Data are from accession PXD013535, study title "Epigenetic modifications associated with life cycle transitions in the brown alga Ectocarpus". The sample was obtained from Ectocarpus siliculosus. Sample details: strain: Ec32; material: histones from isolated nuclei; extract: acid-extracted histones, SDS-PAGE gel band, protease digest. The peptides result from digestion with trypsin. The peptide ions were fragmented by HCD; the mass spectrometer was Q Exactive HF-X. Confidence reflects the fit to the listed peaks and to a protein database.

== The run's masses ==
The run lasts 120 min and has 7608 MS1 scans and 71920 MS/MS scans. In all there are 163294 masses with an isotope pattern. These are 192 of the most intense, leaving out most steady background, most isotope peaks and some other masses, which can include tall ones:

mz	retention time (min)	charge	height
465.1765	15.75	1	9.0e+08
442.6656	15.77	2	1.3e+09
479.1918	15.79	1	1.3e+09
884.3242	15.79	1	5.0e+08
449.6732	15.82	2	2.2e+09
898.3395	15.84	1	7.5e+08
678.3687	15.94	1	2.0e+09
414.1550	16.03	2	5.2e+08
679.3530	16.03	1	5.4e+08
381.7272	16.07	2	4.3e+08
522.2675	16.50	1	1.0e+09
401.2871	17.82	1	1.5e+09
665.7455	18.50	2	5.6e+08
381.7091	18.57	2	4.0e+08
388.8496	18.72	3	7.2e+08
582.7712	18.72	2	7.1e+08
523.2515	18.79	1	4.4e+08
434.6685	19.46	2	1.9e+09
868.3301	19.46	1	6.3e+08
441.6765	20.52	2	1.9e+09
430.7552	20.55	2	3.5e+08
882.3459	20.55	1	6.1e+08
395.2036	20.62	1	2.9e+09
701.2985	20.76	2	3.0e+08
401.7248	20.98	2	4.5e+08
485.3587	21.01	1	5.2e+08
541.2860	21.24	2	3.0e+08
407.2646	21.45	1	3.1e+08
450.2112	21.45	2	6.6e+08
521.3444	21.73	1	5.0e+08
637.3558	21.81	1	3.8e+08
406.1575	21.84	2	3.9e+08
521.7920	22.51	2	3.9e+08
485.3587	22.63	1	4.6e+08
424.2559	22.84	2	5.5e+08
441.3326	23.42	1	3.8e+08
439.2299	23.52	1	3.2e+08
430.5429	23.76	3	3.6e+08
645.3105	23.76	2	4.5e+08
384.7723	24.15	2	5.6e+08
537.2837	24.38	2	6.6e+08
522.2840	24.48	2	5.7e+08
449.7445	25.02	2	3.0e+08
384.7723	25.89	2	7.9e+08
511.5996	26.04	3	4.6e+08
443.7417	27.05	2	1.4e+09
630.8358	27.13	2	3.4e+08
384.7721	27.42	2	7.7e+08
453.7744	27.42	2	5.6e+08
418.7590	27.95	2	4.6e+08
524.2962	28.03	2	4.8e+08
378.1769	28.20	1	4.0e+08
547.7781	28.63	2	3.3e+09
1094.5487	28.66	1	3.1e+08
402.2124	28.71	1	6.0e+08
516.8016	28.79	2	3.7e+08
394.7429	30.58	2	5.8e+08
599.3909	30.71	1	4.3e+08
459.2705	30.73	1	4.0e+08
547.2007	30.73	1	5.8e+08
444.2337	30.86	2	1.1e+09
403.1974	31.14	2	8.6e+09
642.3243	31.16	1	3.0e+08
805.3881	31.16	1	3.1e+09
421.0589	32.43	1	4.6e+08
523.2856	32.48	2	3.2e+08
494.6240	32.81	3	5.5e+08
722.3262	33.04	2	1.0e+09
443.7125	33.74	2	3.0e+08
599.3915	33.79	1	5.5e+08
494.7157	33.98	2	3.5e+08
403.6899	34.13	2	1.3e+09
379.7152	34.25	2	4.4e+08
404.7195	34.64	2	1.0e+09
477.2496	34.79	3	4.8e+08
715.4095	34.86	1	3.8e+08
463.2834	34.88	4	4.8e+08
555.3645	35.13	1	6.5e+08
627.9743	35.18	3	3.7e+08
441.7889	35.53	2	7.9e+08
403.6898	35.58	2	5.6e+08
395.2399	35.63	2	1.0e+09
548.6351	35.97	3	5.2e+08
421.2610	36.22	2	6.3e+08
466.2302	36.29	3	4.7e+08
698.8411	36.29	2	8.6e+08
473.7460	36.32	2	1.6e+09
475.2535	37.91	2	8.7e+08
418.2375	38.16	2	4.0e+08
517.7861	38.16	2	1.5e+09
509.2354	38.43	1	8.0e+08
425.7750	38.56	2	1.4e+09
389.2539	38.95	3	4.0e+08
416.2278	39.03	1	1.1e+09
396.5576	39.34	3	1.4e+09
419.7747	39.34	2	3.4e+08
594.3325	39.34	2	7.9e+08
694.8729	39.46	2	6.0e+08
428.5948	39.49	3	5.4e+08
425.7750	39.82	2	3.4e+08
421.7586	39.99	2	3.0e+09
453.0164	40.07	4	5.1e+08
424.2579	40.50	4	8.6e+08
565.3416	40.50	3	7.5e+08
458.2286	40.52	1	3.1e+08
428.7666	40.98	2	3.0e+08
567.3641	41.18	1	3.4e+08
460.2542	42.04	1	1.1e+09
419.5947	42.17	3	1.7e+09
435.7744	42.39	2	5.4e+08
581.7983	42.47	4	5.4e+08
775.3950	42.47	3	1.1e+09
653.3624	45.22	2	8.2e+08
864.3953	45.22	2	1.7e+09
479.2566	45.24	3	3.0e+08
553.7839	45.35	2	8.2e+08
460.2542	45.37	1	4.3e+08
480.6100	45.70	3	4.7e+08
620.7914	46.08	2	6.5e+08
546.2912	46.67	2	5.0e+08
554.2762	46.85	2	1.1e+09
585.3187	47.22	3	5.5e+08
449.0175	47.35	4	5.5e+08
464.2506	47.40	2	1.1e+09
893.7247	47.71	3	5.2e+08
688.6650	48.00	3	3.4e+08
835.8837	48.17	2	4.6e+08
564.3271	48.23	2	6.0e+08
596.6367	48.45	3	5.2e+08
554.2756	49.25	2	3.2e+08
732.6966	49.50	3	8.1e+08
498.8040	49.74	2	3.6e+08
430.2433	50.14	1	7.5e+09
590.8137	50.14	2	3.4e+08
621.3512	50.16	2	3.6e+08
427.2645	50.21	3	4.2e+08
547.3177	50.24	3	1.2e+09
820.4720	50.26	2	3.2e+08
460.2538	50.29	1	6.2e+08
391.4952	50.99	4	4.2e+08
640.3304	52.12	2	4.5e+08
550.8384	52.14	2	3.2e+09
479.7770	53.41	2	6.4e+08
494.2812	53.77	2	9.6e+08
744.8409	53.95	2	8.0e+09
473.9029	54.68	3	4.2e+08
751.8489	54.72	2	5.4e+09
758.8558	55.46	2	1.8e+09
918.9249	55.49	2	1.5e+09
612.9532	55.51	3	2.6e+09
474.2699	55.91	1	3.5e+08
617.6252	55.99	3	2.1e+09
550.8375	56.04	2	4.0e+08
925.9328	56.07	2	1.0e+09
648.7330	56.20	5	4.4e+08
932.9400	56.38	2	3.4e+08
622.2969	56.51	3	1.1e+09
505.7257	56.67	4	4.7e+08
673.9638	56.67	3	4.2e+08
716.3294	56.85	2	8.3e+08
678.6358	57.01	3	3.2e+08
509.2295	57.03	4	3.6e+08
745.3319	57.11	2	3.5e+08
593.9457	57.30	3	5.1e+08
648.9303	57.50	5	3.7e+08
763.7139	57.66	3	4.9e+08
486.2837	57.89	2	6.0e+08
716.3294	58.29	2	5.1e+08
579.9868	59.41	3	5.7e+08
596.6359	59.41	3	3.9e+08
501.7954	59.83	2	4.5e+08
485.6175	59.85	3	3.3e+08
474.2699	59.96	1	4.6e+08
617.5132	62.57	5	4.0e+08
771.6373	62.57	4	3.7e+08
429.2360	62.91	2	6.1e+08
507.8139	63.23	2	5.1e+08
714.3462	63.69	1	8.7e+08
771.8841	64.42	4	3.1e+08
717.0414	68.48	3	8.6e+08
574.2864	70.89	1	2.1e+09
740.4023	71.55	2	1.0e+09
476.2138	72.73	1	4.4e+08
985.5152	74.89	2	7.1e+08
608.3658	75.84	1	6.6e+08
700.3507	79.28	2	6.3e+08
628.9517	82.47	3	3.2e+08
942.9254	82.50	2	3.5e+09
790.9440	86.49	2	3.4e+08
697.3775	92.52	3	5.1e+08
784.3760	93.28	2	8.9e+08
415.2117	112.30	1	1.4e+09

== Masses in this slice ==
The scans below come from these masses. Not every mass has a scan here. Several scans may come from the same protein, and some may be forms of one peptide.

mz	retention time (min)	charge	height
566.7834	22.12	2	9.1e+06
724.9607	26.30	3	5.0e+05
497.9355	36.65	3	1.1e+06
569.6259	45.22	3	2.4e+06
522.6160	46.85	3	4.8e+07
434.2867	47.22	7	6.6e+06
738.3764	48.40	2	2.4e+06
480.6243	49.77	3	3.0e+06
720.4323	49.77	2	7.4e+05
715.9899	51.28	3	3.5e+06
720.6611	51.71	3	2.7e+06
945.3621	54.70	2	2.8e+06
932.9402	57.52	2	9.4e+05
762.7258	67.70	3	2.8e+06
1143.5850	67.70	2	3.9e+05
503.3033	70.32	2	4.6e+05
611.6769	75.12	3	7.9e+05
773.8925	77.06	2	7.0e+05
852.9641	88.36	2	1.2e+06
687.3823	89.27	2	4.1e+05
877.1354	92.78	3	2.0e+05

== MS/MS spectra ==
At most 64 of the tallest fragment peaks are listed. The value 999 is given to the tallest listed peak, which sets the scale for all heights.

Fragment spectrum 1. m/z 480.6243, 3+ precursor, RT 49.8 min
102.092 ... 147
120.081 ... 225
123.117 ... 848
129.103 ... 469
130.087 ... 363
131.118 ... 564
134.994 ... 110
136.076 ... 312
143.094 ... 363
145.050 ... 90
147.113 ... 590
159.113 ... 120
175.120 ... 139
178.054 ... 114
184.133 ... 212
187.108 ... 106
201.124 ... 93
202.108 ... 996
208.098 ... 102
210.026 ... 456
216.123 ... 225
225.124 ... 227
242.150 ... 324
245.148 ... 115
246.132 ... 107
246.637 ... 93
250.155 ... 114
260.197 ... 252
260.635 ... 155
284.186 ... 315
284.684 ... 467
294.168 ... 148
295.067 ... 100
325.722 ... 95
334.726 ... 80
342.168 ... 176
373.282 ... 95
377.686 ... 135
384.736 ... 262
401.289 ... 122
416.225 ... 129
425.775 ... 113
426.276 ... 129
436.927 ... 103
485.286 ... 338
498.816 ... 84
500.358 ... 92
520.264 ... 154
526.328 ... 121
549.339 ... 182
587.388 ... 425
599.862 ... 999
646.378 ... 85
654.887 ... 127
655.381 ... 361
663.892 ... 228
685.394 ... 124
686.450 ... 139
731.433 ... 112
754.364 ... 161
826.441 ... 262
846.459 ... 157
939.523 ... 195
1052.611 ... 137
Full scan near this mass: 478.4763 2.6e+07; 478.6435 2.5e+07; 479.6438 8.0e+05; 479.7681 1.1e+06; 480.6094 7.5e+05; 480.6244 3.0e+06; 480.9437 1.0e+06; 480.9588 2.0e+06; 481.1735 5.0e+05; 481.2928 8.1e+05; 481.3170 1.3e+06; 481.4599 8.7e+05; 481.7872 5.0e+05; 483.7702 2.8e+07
Best candidate: LQTTGRPALELLK
Conf.: near certain, 99%
Alternatives: n/a
Marked peaks:
- 599.862: y11++
- 147.113: y1
- 129.103: y1-H2O
- 130.087: y1-NH3
- 655.381: y12-NH3++
- 242.150: b2
- 260.197: y2
- 663.892: y12++
- 225.124: b2-NH3
- 549.339: y10++
- 686.450: y6
- 416.225: int. TTGR
- 654.887: y12-H2O++
- 373.282: y3
- 498.816: y9++
Likely co-fragmented peptide: RHPEYAVSVLLR [z=3] - y1 175.120, b2 294.168, y3 401.289, y4 500.358, b4 520.264, y5 587.388, b6 754.364

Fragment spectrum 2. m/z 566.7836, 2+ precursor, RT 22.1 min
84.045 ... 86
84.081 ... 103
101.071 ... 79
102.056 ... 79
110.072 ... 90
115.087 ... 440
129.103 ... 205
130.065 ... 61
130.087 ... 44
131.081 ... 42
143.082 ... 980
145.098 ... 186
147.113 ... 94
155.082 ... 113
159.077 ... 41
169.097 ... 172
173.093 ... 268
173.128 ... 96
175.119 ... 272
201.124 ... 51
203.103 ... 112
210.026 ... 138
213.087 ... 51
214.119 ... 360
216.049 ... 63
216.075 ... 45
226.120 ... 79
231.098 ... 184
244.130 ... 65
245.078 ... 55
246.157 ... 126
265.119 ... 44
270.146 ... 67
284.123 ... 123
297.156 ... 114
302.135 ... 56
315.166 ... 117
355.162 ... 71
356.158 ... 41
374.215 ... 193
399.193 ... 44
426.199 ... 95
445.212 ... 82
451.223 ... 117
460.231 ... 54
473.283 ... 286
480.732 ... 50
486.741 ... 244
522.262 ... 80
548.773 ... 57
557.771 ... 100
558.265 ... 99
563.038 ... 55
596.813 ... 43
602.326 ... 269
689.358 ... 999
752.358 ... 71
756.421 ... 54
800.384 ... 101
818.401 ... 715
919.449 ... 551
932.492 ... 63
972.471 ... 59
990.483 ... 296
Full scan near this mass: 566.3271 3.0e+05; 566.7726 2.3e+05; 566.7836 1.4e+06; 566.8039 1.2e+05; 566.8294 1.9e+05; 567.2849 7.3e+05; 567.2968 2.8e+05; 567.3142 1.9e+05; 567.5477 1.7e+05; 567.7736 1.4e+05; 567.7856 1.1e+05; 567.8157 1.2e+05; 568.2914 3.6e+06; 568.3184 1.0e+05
Best candidate: AAATESEVQAR
Conf.: near certain, 99%
Alternatives: n/a
Marked peaks:
- 689.358: y6
- 143.082: b2
- 818.401: y7
- 919.449: y8
- 115.087: a2
- 214.119: b3
- 990.483: y9
- 473.283: y4
- 175.119: y1
- 602.326: y5
- 173.093: int. AT
- 486.741: y9-H2O++
- 374.215: y3
- 145.098: int. AT-CO
- 231.098: int. TE
- 246.157: y2
- 284.123: int. ATE-H2O
- 315.166: b4
- 451.223: y8-H2O++
- 297.156: b4-H2O
- 155.082: int. AT-H2O
- 203.103: int. TE-CO
- 800.384: y7-H2O
- 558.265: precursor-NH3++
- 426.199: b5-H2O
- 84.045: imm. E-H2O
- 522.262: y10-H2O++
- 226.120: int. AAT-H2O
- 102.056: imm. E
- 101.071: imm. Q
- 244.130: int. AAT
- 972.471: y9-H2O
- 302.135: int. ATE
- 460.231: y8++
- 213.087: int. TE-H2O

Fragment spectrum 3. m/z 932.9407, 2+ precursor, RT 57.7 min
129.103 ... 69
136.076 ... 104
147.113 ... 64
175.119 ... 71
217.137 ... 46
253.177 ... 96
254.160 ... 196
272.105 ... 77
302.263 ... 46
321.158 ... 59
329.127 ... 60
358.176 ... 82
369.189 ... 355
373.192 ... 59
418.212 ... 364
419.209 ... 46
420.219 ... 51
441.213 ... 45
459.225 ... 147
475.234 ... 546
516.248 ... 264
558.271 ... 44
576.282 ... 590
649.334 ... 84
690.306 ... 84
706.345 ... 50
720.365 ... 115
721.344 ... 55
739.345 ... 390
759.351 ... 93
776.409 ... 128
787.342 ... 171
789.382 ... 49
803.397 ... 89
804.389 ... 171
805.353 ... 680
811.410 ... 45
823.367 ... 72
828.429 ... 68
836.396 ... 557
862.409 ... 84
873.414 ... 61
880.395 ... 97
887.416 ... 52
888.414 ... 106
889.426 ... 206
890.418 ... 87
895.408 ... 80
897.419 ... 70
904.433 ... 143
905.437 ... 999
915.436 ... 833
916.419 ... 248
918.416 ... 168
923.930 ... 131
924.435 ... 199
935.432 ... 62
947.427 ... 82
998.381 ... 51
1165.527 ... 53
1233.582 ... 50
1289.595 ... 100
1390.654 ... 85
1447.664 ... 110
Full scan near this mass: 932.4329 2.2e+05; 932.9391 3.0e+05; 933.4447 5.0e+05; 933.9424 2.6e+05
Best candidate: none found

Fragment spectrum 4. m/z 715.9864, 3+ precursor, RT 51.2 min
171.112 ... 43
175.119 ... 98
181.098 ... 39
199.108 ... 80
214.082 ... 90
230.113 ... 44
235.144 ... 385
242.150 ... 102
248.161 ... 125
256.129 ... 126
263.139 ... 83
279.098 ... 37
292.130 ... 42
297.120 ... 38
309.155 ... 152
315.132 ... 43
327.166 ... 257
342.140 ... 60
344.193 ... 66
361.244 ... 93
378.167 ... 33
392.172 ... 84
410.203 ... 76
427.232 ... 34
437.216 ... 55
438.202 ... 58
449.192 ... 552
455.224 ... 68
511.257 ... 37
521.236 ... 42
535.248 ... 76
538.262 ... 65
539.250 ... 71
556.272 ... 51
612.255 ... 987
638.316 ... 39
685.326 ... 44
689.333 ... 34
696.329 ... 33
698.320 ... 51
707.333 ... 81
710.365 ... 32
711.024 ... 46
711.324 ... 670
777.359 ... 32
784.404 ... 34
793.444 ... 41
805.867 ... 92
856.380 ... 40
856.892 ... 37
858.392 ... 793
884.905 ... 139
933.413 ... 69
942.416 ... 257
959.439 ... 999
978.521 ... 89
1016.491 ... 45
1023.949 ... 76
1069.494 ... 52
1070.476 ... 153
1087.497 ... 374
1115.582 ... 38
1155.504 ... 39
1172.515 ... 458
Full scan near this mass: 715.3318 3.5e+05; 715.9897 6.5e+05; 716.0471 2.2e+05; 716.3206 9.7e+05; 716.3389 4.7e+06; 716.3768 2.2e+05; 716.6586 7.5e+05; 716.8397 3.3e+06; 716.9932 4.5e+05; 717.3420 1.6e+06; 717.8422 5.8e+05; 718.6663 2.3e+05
Best candidate: VYDGTGYDC(+57.02)HGQGEFVLTK
Conf.: near certain, 99%
Alternatives: n/a
Marked peaks:
- 235.144: a2
- 942.416: y17++
- 884.905: y16++
- 248.161: y2
- 361.244: y3
- 805.867: y14++
- 978.521: y9
- 263.139: b2
- 1023.949: y18++
- 933.413: y17-H2O++
- 793.444: y7
- 856.380: y15++
- 638.316: y11++
- 1115.582: y10
- 378.167: b3
- 777.359: y13++

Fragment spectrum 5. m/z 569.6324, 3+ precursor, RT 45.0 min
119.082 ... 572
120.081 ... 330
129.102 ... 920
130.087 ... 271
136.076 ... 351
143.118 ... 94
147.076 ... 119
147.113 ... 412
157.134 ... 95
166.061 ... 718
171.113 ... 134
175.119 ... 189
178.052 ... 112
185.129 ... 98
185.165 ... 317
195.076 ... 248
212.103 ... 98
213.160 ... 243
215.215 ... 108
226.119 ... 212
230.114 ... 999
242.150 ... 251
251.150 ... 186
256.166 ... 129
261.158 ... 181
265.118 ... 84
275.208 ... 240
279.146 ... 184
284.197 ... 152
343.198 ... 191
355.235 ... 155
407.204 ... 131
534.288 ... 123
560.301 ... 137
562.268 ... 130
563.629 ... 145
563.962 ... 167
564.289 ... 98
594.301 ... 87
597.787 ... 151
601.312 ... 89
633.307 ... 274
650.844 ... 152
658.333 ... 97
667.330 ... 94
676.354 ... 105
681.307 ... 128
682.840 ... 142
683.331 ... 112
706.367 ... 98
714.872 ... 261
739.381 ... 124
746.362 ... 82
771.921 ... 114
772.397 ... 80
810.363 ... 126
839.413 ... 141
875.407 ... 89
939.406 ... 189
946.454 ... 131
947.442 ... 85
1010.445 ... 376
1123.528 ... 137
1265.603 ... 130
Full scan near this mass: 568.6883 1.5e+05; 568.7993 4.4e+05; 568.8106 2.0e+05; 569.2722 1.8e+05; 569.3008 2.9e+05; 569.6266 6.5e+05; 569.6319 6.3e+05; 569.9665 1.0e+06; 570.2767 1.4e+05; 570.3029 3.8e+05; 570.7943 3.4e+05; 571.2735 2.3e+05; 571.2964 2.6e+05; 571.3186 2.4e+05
Best candidate: TGASGQRFKEGVDINK
Conf.: likely, 75%
Alternatives: n/a
Marked peaks:
- 230.114: b3
- 129.102: y1-H2O
- 147.113: y1
- 120.081: imm. F
- 130.087: y1-NH3
- 714.872: b14-H2O++
- 261.158: y2
- 563.962: precursor-NH3+++
- 563.629: precursor-H2O+++
- 739.381: y13++
- 212.103: b3-H2O
- 658.333: b7
- 667.330: b13++
- 601.312: b12-NH3++

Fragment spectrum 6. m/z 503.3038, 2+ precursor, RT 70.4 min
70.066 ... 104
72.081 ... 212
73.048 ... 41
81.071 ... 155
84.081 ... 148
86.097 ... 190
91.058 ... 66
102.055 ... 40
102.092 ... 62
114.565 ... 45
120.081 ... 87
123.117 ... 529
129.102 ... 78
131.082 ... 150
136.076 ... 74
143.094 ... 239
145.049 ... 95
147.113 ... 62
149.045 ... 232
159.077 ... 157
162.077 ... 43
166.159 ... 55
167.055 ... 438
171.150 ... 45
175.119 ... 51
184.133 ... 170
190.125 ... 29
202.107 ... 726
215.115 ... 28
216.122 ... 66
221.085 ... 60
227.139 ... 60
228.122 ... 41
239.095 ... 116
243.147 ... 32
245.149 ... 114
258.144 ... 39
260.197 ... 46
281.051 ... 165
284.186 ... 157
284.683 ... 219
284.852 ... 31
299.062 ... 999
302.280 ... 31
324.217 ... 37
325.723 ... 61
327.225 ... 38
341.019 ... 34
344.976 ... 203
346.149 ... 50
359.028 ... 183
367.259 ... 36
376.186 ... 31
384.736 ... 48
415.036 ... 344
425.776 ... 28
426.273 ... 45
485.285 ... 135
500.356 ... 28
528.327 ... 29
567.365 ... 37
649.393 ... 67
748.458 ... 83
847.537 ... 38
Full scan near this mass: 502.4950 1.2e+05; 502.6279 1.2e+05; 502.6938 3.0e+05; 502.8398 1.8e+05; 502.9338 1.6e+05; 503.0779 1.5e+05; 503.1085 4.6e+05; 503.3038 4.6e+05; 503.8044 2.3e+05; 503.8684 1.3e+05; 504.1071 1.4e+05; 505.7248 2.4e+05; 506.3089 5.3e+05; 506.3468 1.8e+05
Best candidate: SAVVEFLLK
Conf.: very likely, 90%
Alternatives: n/a
Marked peaks:
- 72.081: imm. V
- 86.097: imm. L/I
- 159.077: b2
- 131.082: a2
- 84.081: imm. K-NH3
- 120.081: imm. F
- 748.458: y6
- 129.102: y1-H2O
- 649.393: y5
- 147.113: y1
- 260.197: y2
- 102.055: imm. E
- 258.144: b3
- 847.537: y7

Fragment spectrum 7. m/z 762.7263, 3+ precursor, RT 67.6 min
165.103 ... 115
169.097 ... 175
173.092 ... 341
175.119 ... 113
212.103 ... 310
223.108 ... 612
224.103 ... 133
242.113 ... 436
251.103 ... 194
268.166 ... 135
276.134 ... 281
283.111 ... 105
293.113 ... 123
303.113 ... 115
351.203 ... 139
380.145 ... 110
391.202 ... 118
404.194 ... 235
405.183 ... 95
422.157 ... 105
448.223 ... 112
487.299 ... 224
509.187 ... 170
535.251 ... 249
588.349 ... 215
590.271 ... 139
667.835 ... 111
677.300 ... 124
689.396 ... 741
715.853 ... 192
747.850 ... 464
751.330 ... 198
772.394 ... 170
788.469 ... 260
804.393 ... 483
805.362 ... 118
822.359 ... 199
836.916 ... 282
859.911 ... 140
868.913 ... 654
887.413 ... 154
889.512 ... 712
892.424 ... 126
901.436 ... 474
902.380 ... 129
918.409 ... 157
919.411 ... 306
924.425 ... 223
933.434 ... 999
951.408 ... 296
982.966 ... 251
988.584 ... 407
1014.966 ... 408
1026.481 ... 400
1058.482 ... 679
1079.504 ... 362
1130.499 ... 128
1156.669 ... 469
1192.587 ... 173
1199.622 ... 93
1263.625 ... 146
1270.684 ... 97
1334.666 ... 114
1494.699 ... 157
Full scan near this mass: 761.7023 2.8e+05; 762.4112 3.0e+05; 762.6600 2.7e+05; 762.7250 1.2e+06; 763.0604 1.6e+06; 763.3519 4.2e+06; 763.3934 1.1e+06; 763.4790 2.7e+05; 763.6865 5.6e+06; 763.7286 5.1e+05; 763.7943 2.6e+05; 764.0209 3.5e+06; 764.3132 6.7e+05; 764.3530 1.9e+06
Best candidate: FQQWSQNPNPAVTVTTGIAAR
Conf.: near certain, 99%
Alternatives: n/a
Marked peaks:
- 689.396: y7
- 889.512: y9
- 1156.669: y12
- 988.584: y10
- 919.411: b7
- 276.134: b2
- 788.469: y8
- 404.194: b3
- 487.299: y5
- 588.349: y6
- 590.271: b4
- 268.166: int. PAV
- 902.380: b7-NH3
- 1130.499: b9
- 677.300: b5
- 805.362: b6
- 175.119: y1
Likely co-fragmented peptide: ATSYEEIC(+57.02)AAIKEASESGPM(+15.99)K [z=3] - b2 173.092, y3 391.202, y4 448.223, y7 751.330, y9 951.408, y10 1079.504, y11 1192.587, y12 1263.625, y13 1334.666, y14 1494.699

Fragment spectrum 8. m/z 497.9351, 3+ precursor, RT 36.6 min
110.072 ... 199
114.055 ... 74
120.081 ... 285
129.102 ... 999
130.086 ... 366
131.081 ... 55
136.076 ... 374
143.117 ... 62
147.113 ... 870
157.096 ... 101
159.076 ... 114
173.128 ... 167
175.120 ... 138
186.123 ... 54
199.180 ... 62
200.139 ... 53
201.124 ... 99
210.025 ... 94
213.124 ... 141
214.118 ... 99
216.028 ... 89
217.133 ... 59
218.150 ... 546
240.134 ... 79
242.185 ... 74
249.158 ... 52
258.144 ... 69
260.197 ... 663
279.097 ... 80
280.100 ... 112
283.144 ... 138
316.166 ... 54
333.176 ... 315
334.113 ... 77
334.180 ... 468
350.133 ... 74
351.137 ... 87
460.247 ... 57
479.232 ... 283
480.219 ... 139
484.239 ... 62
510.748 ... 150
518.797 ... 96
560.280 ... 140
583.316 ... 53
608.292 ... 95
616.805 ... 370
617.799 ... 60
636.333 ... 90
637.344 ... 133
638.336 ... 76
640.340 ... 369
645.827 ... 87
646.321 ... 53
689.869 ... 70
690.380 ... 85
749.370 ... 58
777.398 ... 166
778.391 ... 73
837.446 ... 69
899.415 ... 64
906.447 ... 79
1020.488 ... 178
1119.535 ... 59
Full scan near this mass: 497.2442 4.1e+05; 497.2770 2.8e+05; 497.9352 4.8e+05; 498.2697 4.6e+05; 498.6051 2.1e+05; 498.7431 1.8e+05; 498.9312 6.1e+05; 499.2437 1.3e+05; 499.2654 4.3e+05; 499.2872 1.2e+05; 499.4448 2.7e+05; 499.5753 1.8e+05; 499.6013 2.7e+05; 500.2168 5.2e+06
Best candidate: (+42.01)-AVNEHRPTVADIK
Conf.: near certain, 99%
Alternatives: n/a
Marked peaks:
- 129.102: y1-H2O
- 147.113: y1
- 260.197: y2
- 616.805: b11++
- 640.340: y11++
- 130.086: y1-NH3
- 110.072: imm. H
- 213.124: b2
- 480.219: int. VNEH
- 518.797: y9++
- 608.292: b11-NH3++
- 114.055: b1
- 242.185: y2-H2O
- 689.869: y12++
- 484.239: int. PTVAD
- 749.370: b6
- 583.316: y10++

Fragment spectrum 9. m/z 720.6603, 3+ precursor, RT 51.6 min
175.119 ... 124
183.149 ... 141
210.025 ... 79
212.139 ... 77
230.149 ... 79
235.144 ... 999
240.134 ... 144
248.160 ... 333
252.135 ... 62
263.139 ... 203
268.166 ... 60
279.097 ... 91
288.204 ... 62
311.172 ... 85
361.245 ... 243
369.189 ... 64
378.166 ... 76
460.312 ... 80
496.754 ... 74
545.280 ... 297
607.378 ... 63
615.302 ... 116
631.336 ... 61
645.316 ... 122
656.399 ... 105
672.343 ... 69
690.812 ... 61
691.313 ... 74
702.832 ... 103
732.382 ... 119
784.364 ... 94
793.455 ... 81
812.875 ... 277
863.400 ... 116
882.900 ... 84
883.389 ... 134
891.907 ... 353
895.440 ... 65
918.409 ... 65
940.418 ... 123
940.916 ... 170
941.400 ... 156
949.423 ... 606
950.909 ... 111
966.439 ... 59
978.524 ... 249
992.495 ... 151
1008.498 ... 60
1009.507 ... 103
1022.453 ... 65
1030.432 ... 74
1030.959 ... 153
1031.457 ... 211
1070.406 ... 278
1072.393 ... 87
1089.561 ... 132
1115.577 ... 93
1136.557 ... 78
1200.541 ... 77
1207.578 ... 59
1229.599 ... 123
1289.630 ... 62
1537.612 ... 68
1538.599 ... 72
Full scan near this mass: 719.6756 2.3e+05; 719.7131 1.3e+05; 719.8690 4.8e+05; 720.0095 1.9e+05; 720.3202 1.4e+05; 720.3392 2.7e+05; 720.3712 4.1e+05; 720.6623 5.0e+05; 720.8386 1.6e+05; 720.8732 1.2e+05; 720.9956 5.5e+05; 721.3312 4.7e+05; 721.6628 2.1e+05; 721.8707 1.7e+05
Against scan 4, this peptide measures about 14.02 Da heavier. Recurring here: scan 4's b2, b3, y2, y3, y9 and y10. Moved by the same mass, divided by the ion's charge: scan 4's y11++ to 645.316, y13++ to 784.364, y14++ to 812.875, y15++ to 863.400, y16++ to 891.907.
Best candidate: VYDGTGYDC(+71.04)HGQGEFVLTK
Conf.: very likely, 90%
Alternatives: n/a
Marked peaks:
- 235.144: a2
- 949.423: y17++
- 891.907: y16++
- 248.160: y2
- 812.875: y14++
- 978.524: y9
- 361.245: y3
- 1031.457: y18++ iso1
- 263.139: b2
- 940.916: y17-NH3++
- 1030.959: y18++
- 883.389: y16-NH3++
- 940.418: y17-H2O++
- 645.316: y11++
- 863.400: y15++
- 702.832: y12++
- 784.364: y13++
- 1115.577: y10
- 279.097: int. YD
- 882.900: y16-H2O++
- 460.312: y4
- 230.149: y2-H2O
- 378.166: b3
- 607.378: y5
- 1289.630: y11

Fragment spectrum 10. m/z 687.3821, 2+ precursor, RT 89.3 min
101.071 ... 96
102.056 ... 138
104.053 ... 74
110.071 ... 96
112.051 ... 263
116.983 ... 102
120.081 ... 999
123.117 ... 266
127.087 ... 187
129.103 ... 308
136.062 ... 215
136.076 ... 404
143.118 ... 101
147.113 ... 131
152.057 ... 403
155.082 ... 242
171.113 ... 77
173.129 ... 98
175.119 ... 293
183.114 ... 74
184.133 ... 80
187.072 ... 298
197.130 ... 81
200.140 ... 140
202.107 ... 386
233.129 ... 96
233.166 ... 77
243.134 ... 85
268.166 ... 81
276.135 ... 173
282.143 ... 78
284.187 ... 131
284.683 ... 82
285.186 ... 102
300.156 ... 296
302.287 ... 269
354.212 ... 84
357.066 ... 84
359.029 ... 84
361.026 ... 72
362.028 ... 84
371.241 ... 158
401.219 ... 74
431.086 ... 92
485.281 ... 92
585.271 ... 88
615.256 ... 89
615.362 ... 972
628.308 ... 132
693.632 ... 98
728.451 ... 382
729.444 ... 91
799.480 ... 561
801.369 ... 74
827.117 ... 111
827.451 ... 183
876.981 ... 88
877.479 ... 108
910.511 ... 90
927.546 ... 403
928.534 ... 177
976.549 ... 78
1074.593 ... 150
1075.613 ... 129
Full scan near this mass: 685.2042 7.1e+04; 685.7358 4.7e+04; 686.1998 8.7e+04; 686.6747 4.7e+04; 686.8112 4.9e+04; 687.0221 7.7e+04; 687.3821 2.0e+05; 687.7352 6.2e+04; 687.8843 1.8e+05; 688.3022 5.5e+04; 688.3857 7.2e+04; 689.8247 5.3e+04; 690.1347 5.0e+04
Best candidate: EGLFQALPFPVR
Conf.: near certain, 99%
Alternatives: n/a
Marked peaks:
- 120.081: imm. F
- 615.362: y5
- 799.480: y7
- 927.546: y8
- 728.451: y6
- 187.072: b2
- 300.156: b3
- 175.119: y1
- 276.135: int. FQ
- 371.241: y3
- 102.056: a1
- 628.308: b6-H2O
- 143.118: int. GL-CO
- 101.071: imm. Q
- 910.511: y8-NH3
- 354.212: y3-NH3
- 197.130: int. PV
- 282.143: b3-H2O
- 171.113: int. GL

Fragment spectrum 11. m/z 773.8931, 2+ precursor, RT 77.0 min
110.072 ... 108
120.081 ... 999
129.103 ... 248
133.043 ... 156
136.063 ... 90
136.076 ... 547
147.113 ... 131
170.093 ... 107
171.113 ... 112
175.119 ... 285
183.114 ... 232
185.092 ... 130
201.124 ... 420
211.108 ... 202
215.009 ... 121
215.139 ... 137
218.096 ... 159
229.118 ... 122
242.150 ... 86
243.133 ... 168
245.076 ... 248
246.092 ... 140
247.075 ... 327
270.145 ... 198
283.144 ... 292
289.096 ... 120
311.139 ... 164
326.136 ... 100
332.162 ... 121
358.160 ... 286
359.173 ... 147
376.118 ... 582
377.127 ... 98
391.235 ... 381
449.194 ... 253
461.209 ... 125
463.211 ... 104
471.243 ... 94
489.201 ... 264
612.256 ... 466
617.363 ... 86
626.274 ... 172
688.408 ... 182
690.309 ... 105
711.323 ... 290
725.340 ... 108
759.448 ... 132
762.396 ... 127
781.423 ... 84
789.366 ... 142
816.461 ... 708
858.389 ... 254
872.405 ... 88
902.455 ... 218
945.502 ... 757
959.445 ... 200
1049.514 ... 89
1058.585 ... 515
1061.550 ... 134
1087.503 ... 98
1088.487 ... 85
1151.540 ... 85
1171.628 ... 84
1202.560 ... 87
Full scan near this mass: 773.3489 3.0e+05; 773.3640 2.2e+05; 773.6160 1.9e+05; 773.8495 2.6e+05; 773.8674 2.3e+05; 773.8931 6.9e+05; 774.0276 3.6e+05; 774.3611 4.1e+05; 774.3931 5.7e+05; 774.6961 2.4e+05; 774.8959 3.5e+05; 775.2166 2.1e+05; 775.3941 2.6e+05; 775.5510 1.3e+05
Best candidate: MDELLEGAATELVR
Conf.: near certain, 99%
Alternatives: n/a
Marked peaks:
- 945.502: y9
- 816.461: y8
- 376.118: b3
- 1058.585: y10
- 247.075: b2
- 358.160: int. DEL
- 175.119: y1
- 489.201: b4
- 461.209: a4
- 471.243: int. DELL
- 617.363: y5

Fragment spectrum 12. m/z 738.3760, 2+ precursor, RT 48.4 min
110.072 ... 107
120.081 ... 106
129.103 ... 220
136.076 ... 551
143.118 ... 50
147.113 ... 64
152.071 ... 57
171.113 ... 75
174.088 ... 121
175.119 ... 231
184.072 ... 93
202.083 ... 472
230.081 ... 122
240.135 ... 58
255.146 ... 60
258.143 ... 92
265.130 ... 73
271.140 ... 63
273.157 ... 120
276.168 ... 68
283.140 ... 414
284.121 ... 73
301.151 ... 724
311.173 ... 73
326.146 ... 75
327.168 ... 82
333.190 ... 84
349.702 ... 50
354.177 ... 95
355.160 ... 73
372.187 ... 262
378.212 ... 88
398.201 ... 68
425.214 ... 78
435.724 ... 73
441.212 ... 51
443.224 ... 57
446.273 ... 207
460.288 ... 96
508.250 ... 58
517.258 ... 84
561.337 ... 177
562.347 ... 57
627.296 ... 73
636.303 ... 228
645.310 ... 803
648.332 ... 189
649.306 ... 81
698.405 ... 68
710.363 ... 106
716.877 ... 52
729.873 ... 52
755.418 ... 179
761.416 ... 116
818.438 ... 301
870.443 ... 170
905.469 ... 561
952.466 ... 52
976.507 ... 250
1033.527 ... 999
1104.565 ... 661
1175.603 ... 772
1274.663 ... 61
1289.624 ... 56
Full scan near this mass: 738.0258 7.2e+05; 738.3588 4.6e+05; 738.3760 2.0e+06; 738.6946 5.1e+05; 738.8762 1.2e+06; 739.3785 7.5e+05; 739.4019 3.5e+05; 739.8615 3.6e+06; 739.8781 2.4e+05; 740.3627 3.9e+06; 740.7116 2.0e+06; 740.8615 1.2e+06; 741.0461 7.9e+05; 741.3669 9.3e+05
Best candidate: NSVAAGASGLSDLSAR
Conf.: near certain, 99%
Alternatives: n/a
Marked peaks:
- 1033.527: y11
- 1175.603: y13
- 301.151: b3
- 1104.565: y12
- 905.469: y9
- 202.083: b2
- 283.140: b3-H2O
- 818.438: y8
- 372.187: b4
- 976.507: y10
- 175.119: y1
- 446.273: y4
- 648.332: y6
- 174.088: a2
- 273.157: a3
- 761.416: y7
- 354.177: b4-H2O
- 184.072: b2-H2O
- 258.143: int. SVA
- 333.190: y3
- 425.214: b5-H2O
- 171.113: int. VA
- 355.160: b4-NH3
- 284.121: b3-NH3
- 271.140: int. AAGA
- 1274.663: y14
- 240.135: int. SVA-H2O
- 443.224: b5
- 143.118: int. VA-CO

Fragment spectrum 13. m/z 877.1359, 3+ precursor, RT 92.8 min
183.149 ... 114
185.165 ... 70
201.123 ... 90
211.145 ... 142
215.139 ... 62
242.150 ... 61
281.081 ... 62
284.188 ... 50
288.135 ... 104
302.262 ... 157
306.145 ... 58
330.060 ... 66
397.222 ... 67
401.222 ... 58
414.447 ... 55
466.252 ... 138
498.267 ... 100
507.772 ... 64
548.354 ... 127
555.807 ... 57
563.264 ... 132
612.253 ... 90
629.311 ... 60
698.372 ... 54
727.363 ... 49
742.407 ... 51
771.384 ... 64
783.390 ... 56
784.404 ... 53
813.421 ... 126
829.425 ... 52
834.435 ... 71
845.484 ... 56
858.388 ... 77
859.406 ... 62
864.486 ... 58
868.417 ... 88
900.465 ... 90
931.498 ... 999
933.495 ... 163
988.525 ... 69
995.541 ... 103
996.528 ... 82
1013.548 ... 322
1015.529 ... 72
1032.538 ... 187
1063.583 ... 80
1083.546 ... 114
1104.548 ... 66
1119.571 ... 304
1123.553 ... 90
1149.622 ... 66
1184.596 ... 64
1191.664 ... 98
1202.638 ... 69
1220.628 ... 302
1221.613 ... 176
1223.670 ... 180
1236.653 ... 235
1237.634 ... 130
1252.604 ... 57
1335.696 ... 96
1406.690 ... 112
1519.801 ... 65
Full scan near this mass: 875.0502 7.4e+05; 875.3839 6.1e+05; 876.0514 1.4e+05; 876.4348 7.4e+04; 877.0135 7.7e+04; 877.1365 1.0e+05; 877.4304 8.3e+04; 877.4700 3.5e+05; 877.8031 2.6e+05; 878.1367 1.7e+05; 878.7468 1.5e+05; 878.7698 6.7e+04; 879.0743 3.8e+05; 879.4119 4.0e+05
Best candidate: ELEKELASLPLWTSTPNGDFIIR
Conf.: near certain, 99%
Alternatives: n/a
Marked peaks:
- 931.498: y8
- 1013.548: b9
- 1119.571: y10
- 1220.628: y11
- 1032.538: y9
- 1223.670: b11
- 211.145: int. LP
- 466.252: y8++
- 548.354: y4
- 813.421: b7
- 183.149: int. LP-CO
- 1406.690: y12
- 288.135: int. WT
- 995.541: b9-H2O
- 498.267: b9-H2O++
- 201.123: int. SL
- 900.465: b8
- 996.528: b9-NH3
- 1015.529: y9-NH3
- 834.435: y7
- 1202.638: y11-H2O
- 397.222: int. PLW
- 1519.801: y13
- 507.772: y9-H2O++
- 215.139: a2
- 629.311: b5
- 555.807: b10++
- 742.407: b6

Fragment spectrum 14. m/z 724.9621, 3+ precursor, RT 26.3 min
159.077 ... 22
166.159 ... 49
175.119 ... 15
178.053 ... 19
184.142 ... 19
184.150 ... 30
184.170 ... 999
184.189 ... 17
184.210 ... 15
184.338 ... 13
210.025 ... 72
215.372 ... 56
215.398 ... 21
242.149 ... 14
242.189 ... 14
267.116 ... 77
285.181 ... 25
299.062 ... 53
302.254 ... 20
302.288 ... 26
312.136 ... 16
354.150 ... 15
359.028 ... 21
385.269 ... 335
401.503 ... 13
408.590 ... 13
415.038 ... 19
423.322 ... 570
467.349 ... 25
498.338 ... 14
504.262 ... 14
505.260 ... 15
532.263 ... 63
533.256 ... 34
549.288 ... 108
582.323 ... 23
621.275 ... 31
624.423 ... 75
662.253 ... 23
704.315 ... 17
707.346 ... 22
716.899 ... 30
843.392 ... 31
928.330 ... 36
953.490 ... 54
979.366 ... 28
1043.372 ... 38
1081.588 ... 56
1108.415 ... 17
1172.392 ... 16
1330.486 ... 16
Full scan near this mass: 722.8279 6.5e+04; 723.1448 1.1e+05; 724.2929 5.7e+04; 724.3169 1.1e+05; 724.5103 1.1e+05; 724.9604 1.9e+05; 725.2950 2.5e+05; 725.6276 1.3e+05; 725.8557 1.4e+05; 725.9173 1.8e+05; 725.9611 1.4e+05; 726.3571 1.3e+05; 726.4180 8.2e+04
Best candidate: unknown

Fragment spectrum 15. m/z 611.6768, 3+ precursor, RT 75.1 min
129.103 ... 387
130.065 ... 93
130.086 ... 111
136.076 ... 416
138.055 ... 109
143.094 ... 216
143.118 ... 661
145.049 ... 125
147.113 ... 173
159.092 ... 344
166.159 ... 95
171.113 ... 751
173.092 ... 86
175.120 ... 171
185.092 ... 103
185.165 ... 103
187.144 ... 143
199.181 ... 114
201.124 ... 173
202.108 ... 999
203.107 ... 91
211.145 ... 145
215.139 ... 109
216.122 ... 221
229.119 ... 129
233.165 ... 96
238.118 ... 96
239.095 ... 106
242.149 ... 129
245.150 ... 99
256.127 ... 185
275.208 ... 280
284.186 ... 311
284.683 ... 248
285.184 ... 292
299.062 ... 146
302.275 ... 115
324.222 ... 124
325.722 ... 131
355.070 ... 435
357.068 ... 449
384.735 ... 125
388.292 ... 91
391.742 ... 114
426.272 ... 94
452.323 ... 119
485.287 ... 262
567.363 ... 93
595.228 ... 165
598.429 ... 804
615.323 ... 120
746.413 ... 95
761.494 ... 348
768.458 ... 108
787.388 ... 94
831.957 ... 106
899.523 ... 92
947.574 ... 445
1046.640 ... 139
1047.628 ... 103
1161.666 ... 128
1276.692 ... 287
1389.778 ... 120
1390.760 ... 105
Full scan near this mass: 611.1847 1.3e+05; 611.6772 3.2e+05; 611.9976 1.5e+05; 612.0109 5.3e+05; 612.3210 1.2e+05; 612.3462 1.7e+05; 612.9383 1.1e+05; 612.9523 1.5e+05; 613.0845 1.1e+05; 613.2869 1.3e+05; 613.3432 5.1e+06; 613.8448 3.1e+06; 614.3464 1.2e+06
Best candidate: VAATTLDDVWYPLIKK
Conf.: near certain, 99%
Alternatives: n/a
Marked peaks:
- 598.429: y5
- 171.113: b2
- 143.118: a2
- 947.574: y7
- 136.076: imm. Y
- 129.103: y1-H2O
- 761.494: y6
- 159.092: imm. W
- 1276.692: y10
- 275.208: y2
- 201.124: int. LD-CO
- 147.113: y1
- 211.145: int. PL
- 187.144: int. TL-CO
- 1046.640: y8
- 242.149: b3
- 229.119: int. LD
- 1161.666: y9
- 1389.778: y11
- 452.323: int. PLIK
- 130.086: y1-NH3
- 215.139: int. TL
- 831.957: y14++
- 787.388: b8
- 388.292: y3
- 173.092: int. AT

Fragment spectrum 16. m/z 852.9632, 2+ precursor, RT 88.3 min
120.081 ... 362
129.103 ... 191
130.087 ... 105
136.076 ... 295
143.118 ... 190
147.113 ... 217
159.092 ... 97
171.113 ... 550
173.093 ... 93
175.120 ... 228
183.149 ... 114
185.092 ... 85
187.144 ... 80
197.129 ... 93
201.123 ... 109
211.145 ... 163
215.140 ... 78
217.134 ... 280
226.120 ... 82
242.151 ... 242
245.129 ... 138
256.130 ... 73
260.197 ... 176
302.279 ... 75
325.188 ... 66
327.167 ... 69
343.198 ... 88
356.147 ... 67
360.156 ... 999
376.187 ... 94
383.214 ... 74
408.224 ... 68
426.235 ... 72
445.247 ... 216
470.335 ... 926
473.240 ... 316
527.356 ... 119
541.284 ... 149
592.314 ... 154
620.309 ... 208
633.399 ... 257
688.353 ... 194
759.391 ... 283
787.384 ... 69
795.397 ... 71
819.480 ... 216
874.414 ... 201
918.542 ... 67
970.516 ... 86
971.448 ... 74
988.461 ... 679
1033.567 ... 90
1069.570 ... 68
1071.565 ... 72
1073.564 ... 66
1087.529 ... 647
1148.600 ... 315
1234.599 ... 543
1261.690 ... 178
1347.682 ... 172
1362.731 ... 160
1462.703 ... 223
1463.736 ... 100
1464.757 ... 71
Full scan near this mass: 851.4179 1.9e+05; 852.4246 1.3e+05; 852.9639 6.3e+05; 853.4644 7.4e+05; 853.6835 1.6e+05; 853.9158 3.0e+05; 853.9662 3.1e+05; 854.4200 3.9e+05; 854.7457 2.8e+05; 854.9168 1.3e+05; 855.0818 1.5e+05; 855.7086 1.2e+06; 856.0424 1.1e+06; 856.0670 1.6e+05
Compared with scan 15, the neutral mass is about 128.10 Da lighter. The peaks in common include scan 15's b2, b3, b8 and y1. Moved by the same mass: scan 15's y3 to 260.197 (y2 here), y5 to 470.335 (y4 here), y6 to 633.399 (y5 here), y7 to 819.480 (y6 here), y8 to 918.542 (y7 here).
Best candidate: VAATTLDDVWYPLIK
Conf.: near certain, 99%
Alternatives: n/a
Marked peaks:
- 470.335: y4
- 171.113: b2
- 1148.600: y9
- 136.076: imm. Y
- 759.391: a8
- 633.399: y5
- 242.151: b3
- 147.113: y1
- 819.480: y6
- 129.103: y1-H2O
- 143.118: a2
- 1261.690: y10
- 260.197: y2
- 1362.731: y11
- 130.087: y1-NH3
- 159.092: imm. W
- 1033.567: y8
- 343.198: b4
- 426.235: b5-H2O
- 787.384: b8
- 918.542: y7
- 325.188: b4-H2O

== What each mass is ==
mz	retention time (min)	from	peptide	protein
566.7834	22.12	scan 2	AAATESEVQAR	WSC domain-containing protein (D8LQX7)
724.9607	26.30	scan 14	unknown	-
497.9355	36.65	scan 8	(+42.01)-AVNEHRPTVADIK	DNA-directed RNA polymerases I and III subunit RPAC2 (D7FJZ6)
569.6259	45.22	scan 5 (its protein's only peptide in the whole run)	TGASGQRFKEGVDINK (uncertain)	Kinesin-like protein (D8LNZ5), if the peptide is right (rests on one peptide)
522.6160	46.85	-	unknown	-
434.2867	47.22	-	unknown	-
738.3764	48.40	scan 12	NSVAAGASGLSDLSAR	E3 UFM1-protein ligase 1-like N-terminal domain-containing protein (D7G9I2)
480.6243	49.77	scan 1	LQTTGRPALELLK	DNA-directed RNA polymerases I and III subunit RPAC2 (D7FJZ6)
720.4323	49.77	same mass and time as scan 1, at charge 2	LQTTGRPALELLK	DNA-directed RNA polymerases I and III subunit RPAC2 (D7FJZ6)
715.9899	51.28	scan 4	VYDGTGYDC(+57.02)HGQGEFVLTK	WSC domain-containing protein (D8LQX7)
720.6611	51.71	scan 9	VYDGTGYDC(+71.04)HGQGEFVLTK	WSC domain-containing protein (D8LQX7)
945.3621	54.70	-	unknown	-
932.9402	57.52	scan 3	unknown	-
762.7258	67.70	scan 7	FQQWSQNPNPAVTVTTGIAAR	WSC domain-containing protein (D8LQX7)
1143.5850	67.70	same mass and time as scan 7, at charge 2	FQQWSQNPNPAVTVTTGIAAR	WSC domain-containing protein (D8LQX7)
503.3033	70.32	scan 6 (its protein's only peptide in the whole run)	SAVVEFLLK	C2 domain-containing protein (D7FRL5) (rests on one peptide)
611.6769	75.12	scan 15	VAATTLDDVWYPLIKK	E3 UFM1-protein ligase 1-like N-terminal domain-containing protein (D7G9I2)
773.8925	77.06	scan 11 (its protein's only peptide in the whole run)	MDELLEGAATELVR	PPM-type phosphatase domain-containing protein (D7FIW4) (rests on one peptide)
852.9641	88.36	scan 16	VAATTLDDVWYPLIK	E3 UFM1-protein ligase 1-like N-terminal domain-containing protein (D7G9I2)
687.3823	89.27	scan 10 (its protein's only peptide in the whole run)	EGLFQALPFPVR	GPD (rests on one peptide)
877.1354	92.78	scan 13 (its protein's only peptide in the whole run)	ELEKELASLPLWTSTPNGDFIIR	4a-hydroxytetrahydrobiopterin dehydratase (D7G856) (rests on one peptide)

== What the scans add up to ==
- Scans 1 and 8: 2 peptides of DNA-directed RNA polymerases I and III subunit RPAC2 (Esi_0139_0020, D7FJZ6). These scans cover residues 2-14 and 70-82 of its 111 residues.
- Scans 2, 4, 7 and 9: 3 peptides of WSC domain-containing protein (Esi_0061_0039, D8LQX7). These scans cover residues 369-419 of its 775 residues.
- Scans 12, 15 and 16: 3 peptides of E3 UFM1-protein ligase 1-like N-terminal domain-containing protein (Esi_0098_0081, D7G9I2). These scans cover residues 927-942 and 948-963 of its 1077 residues.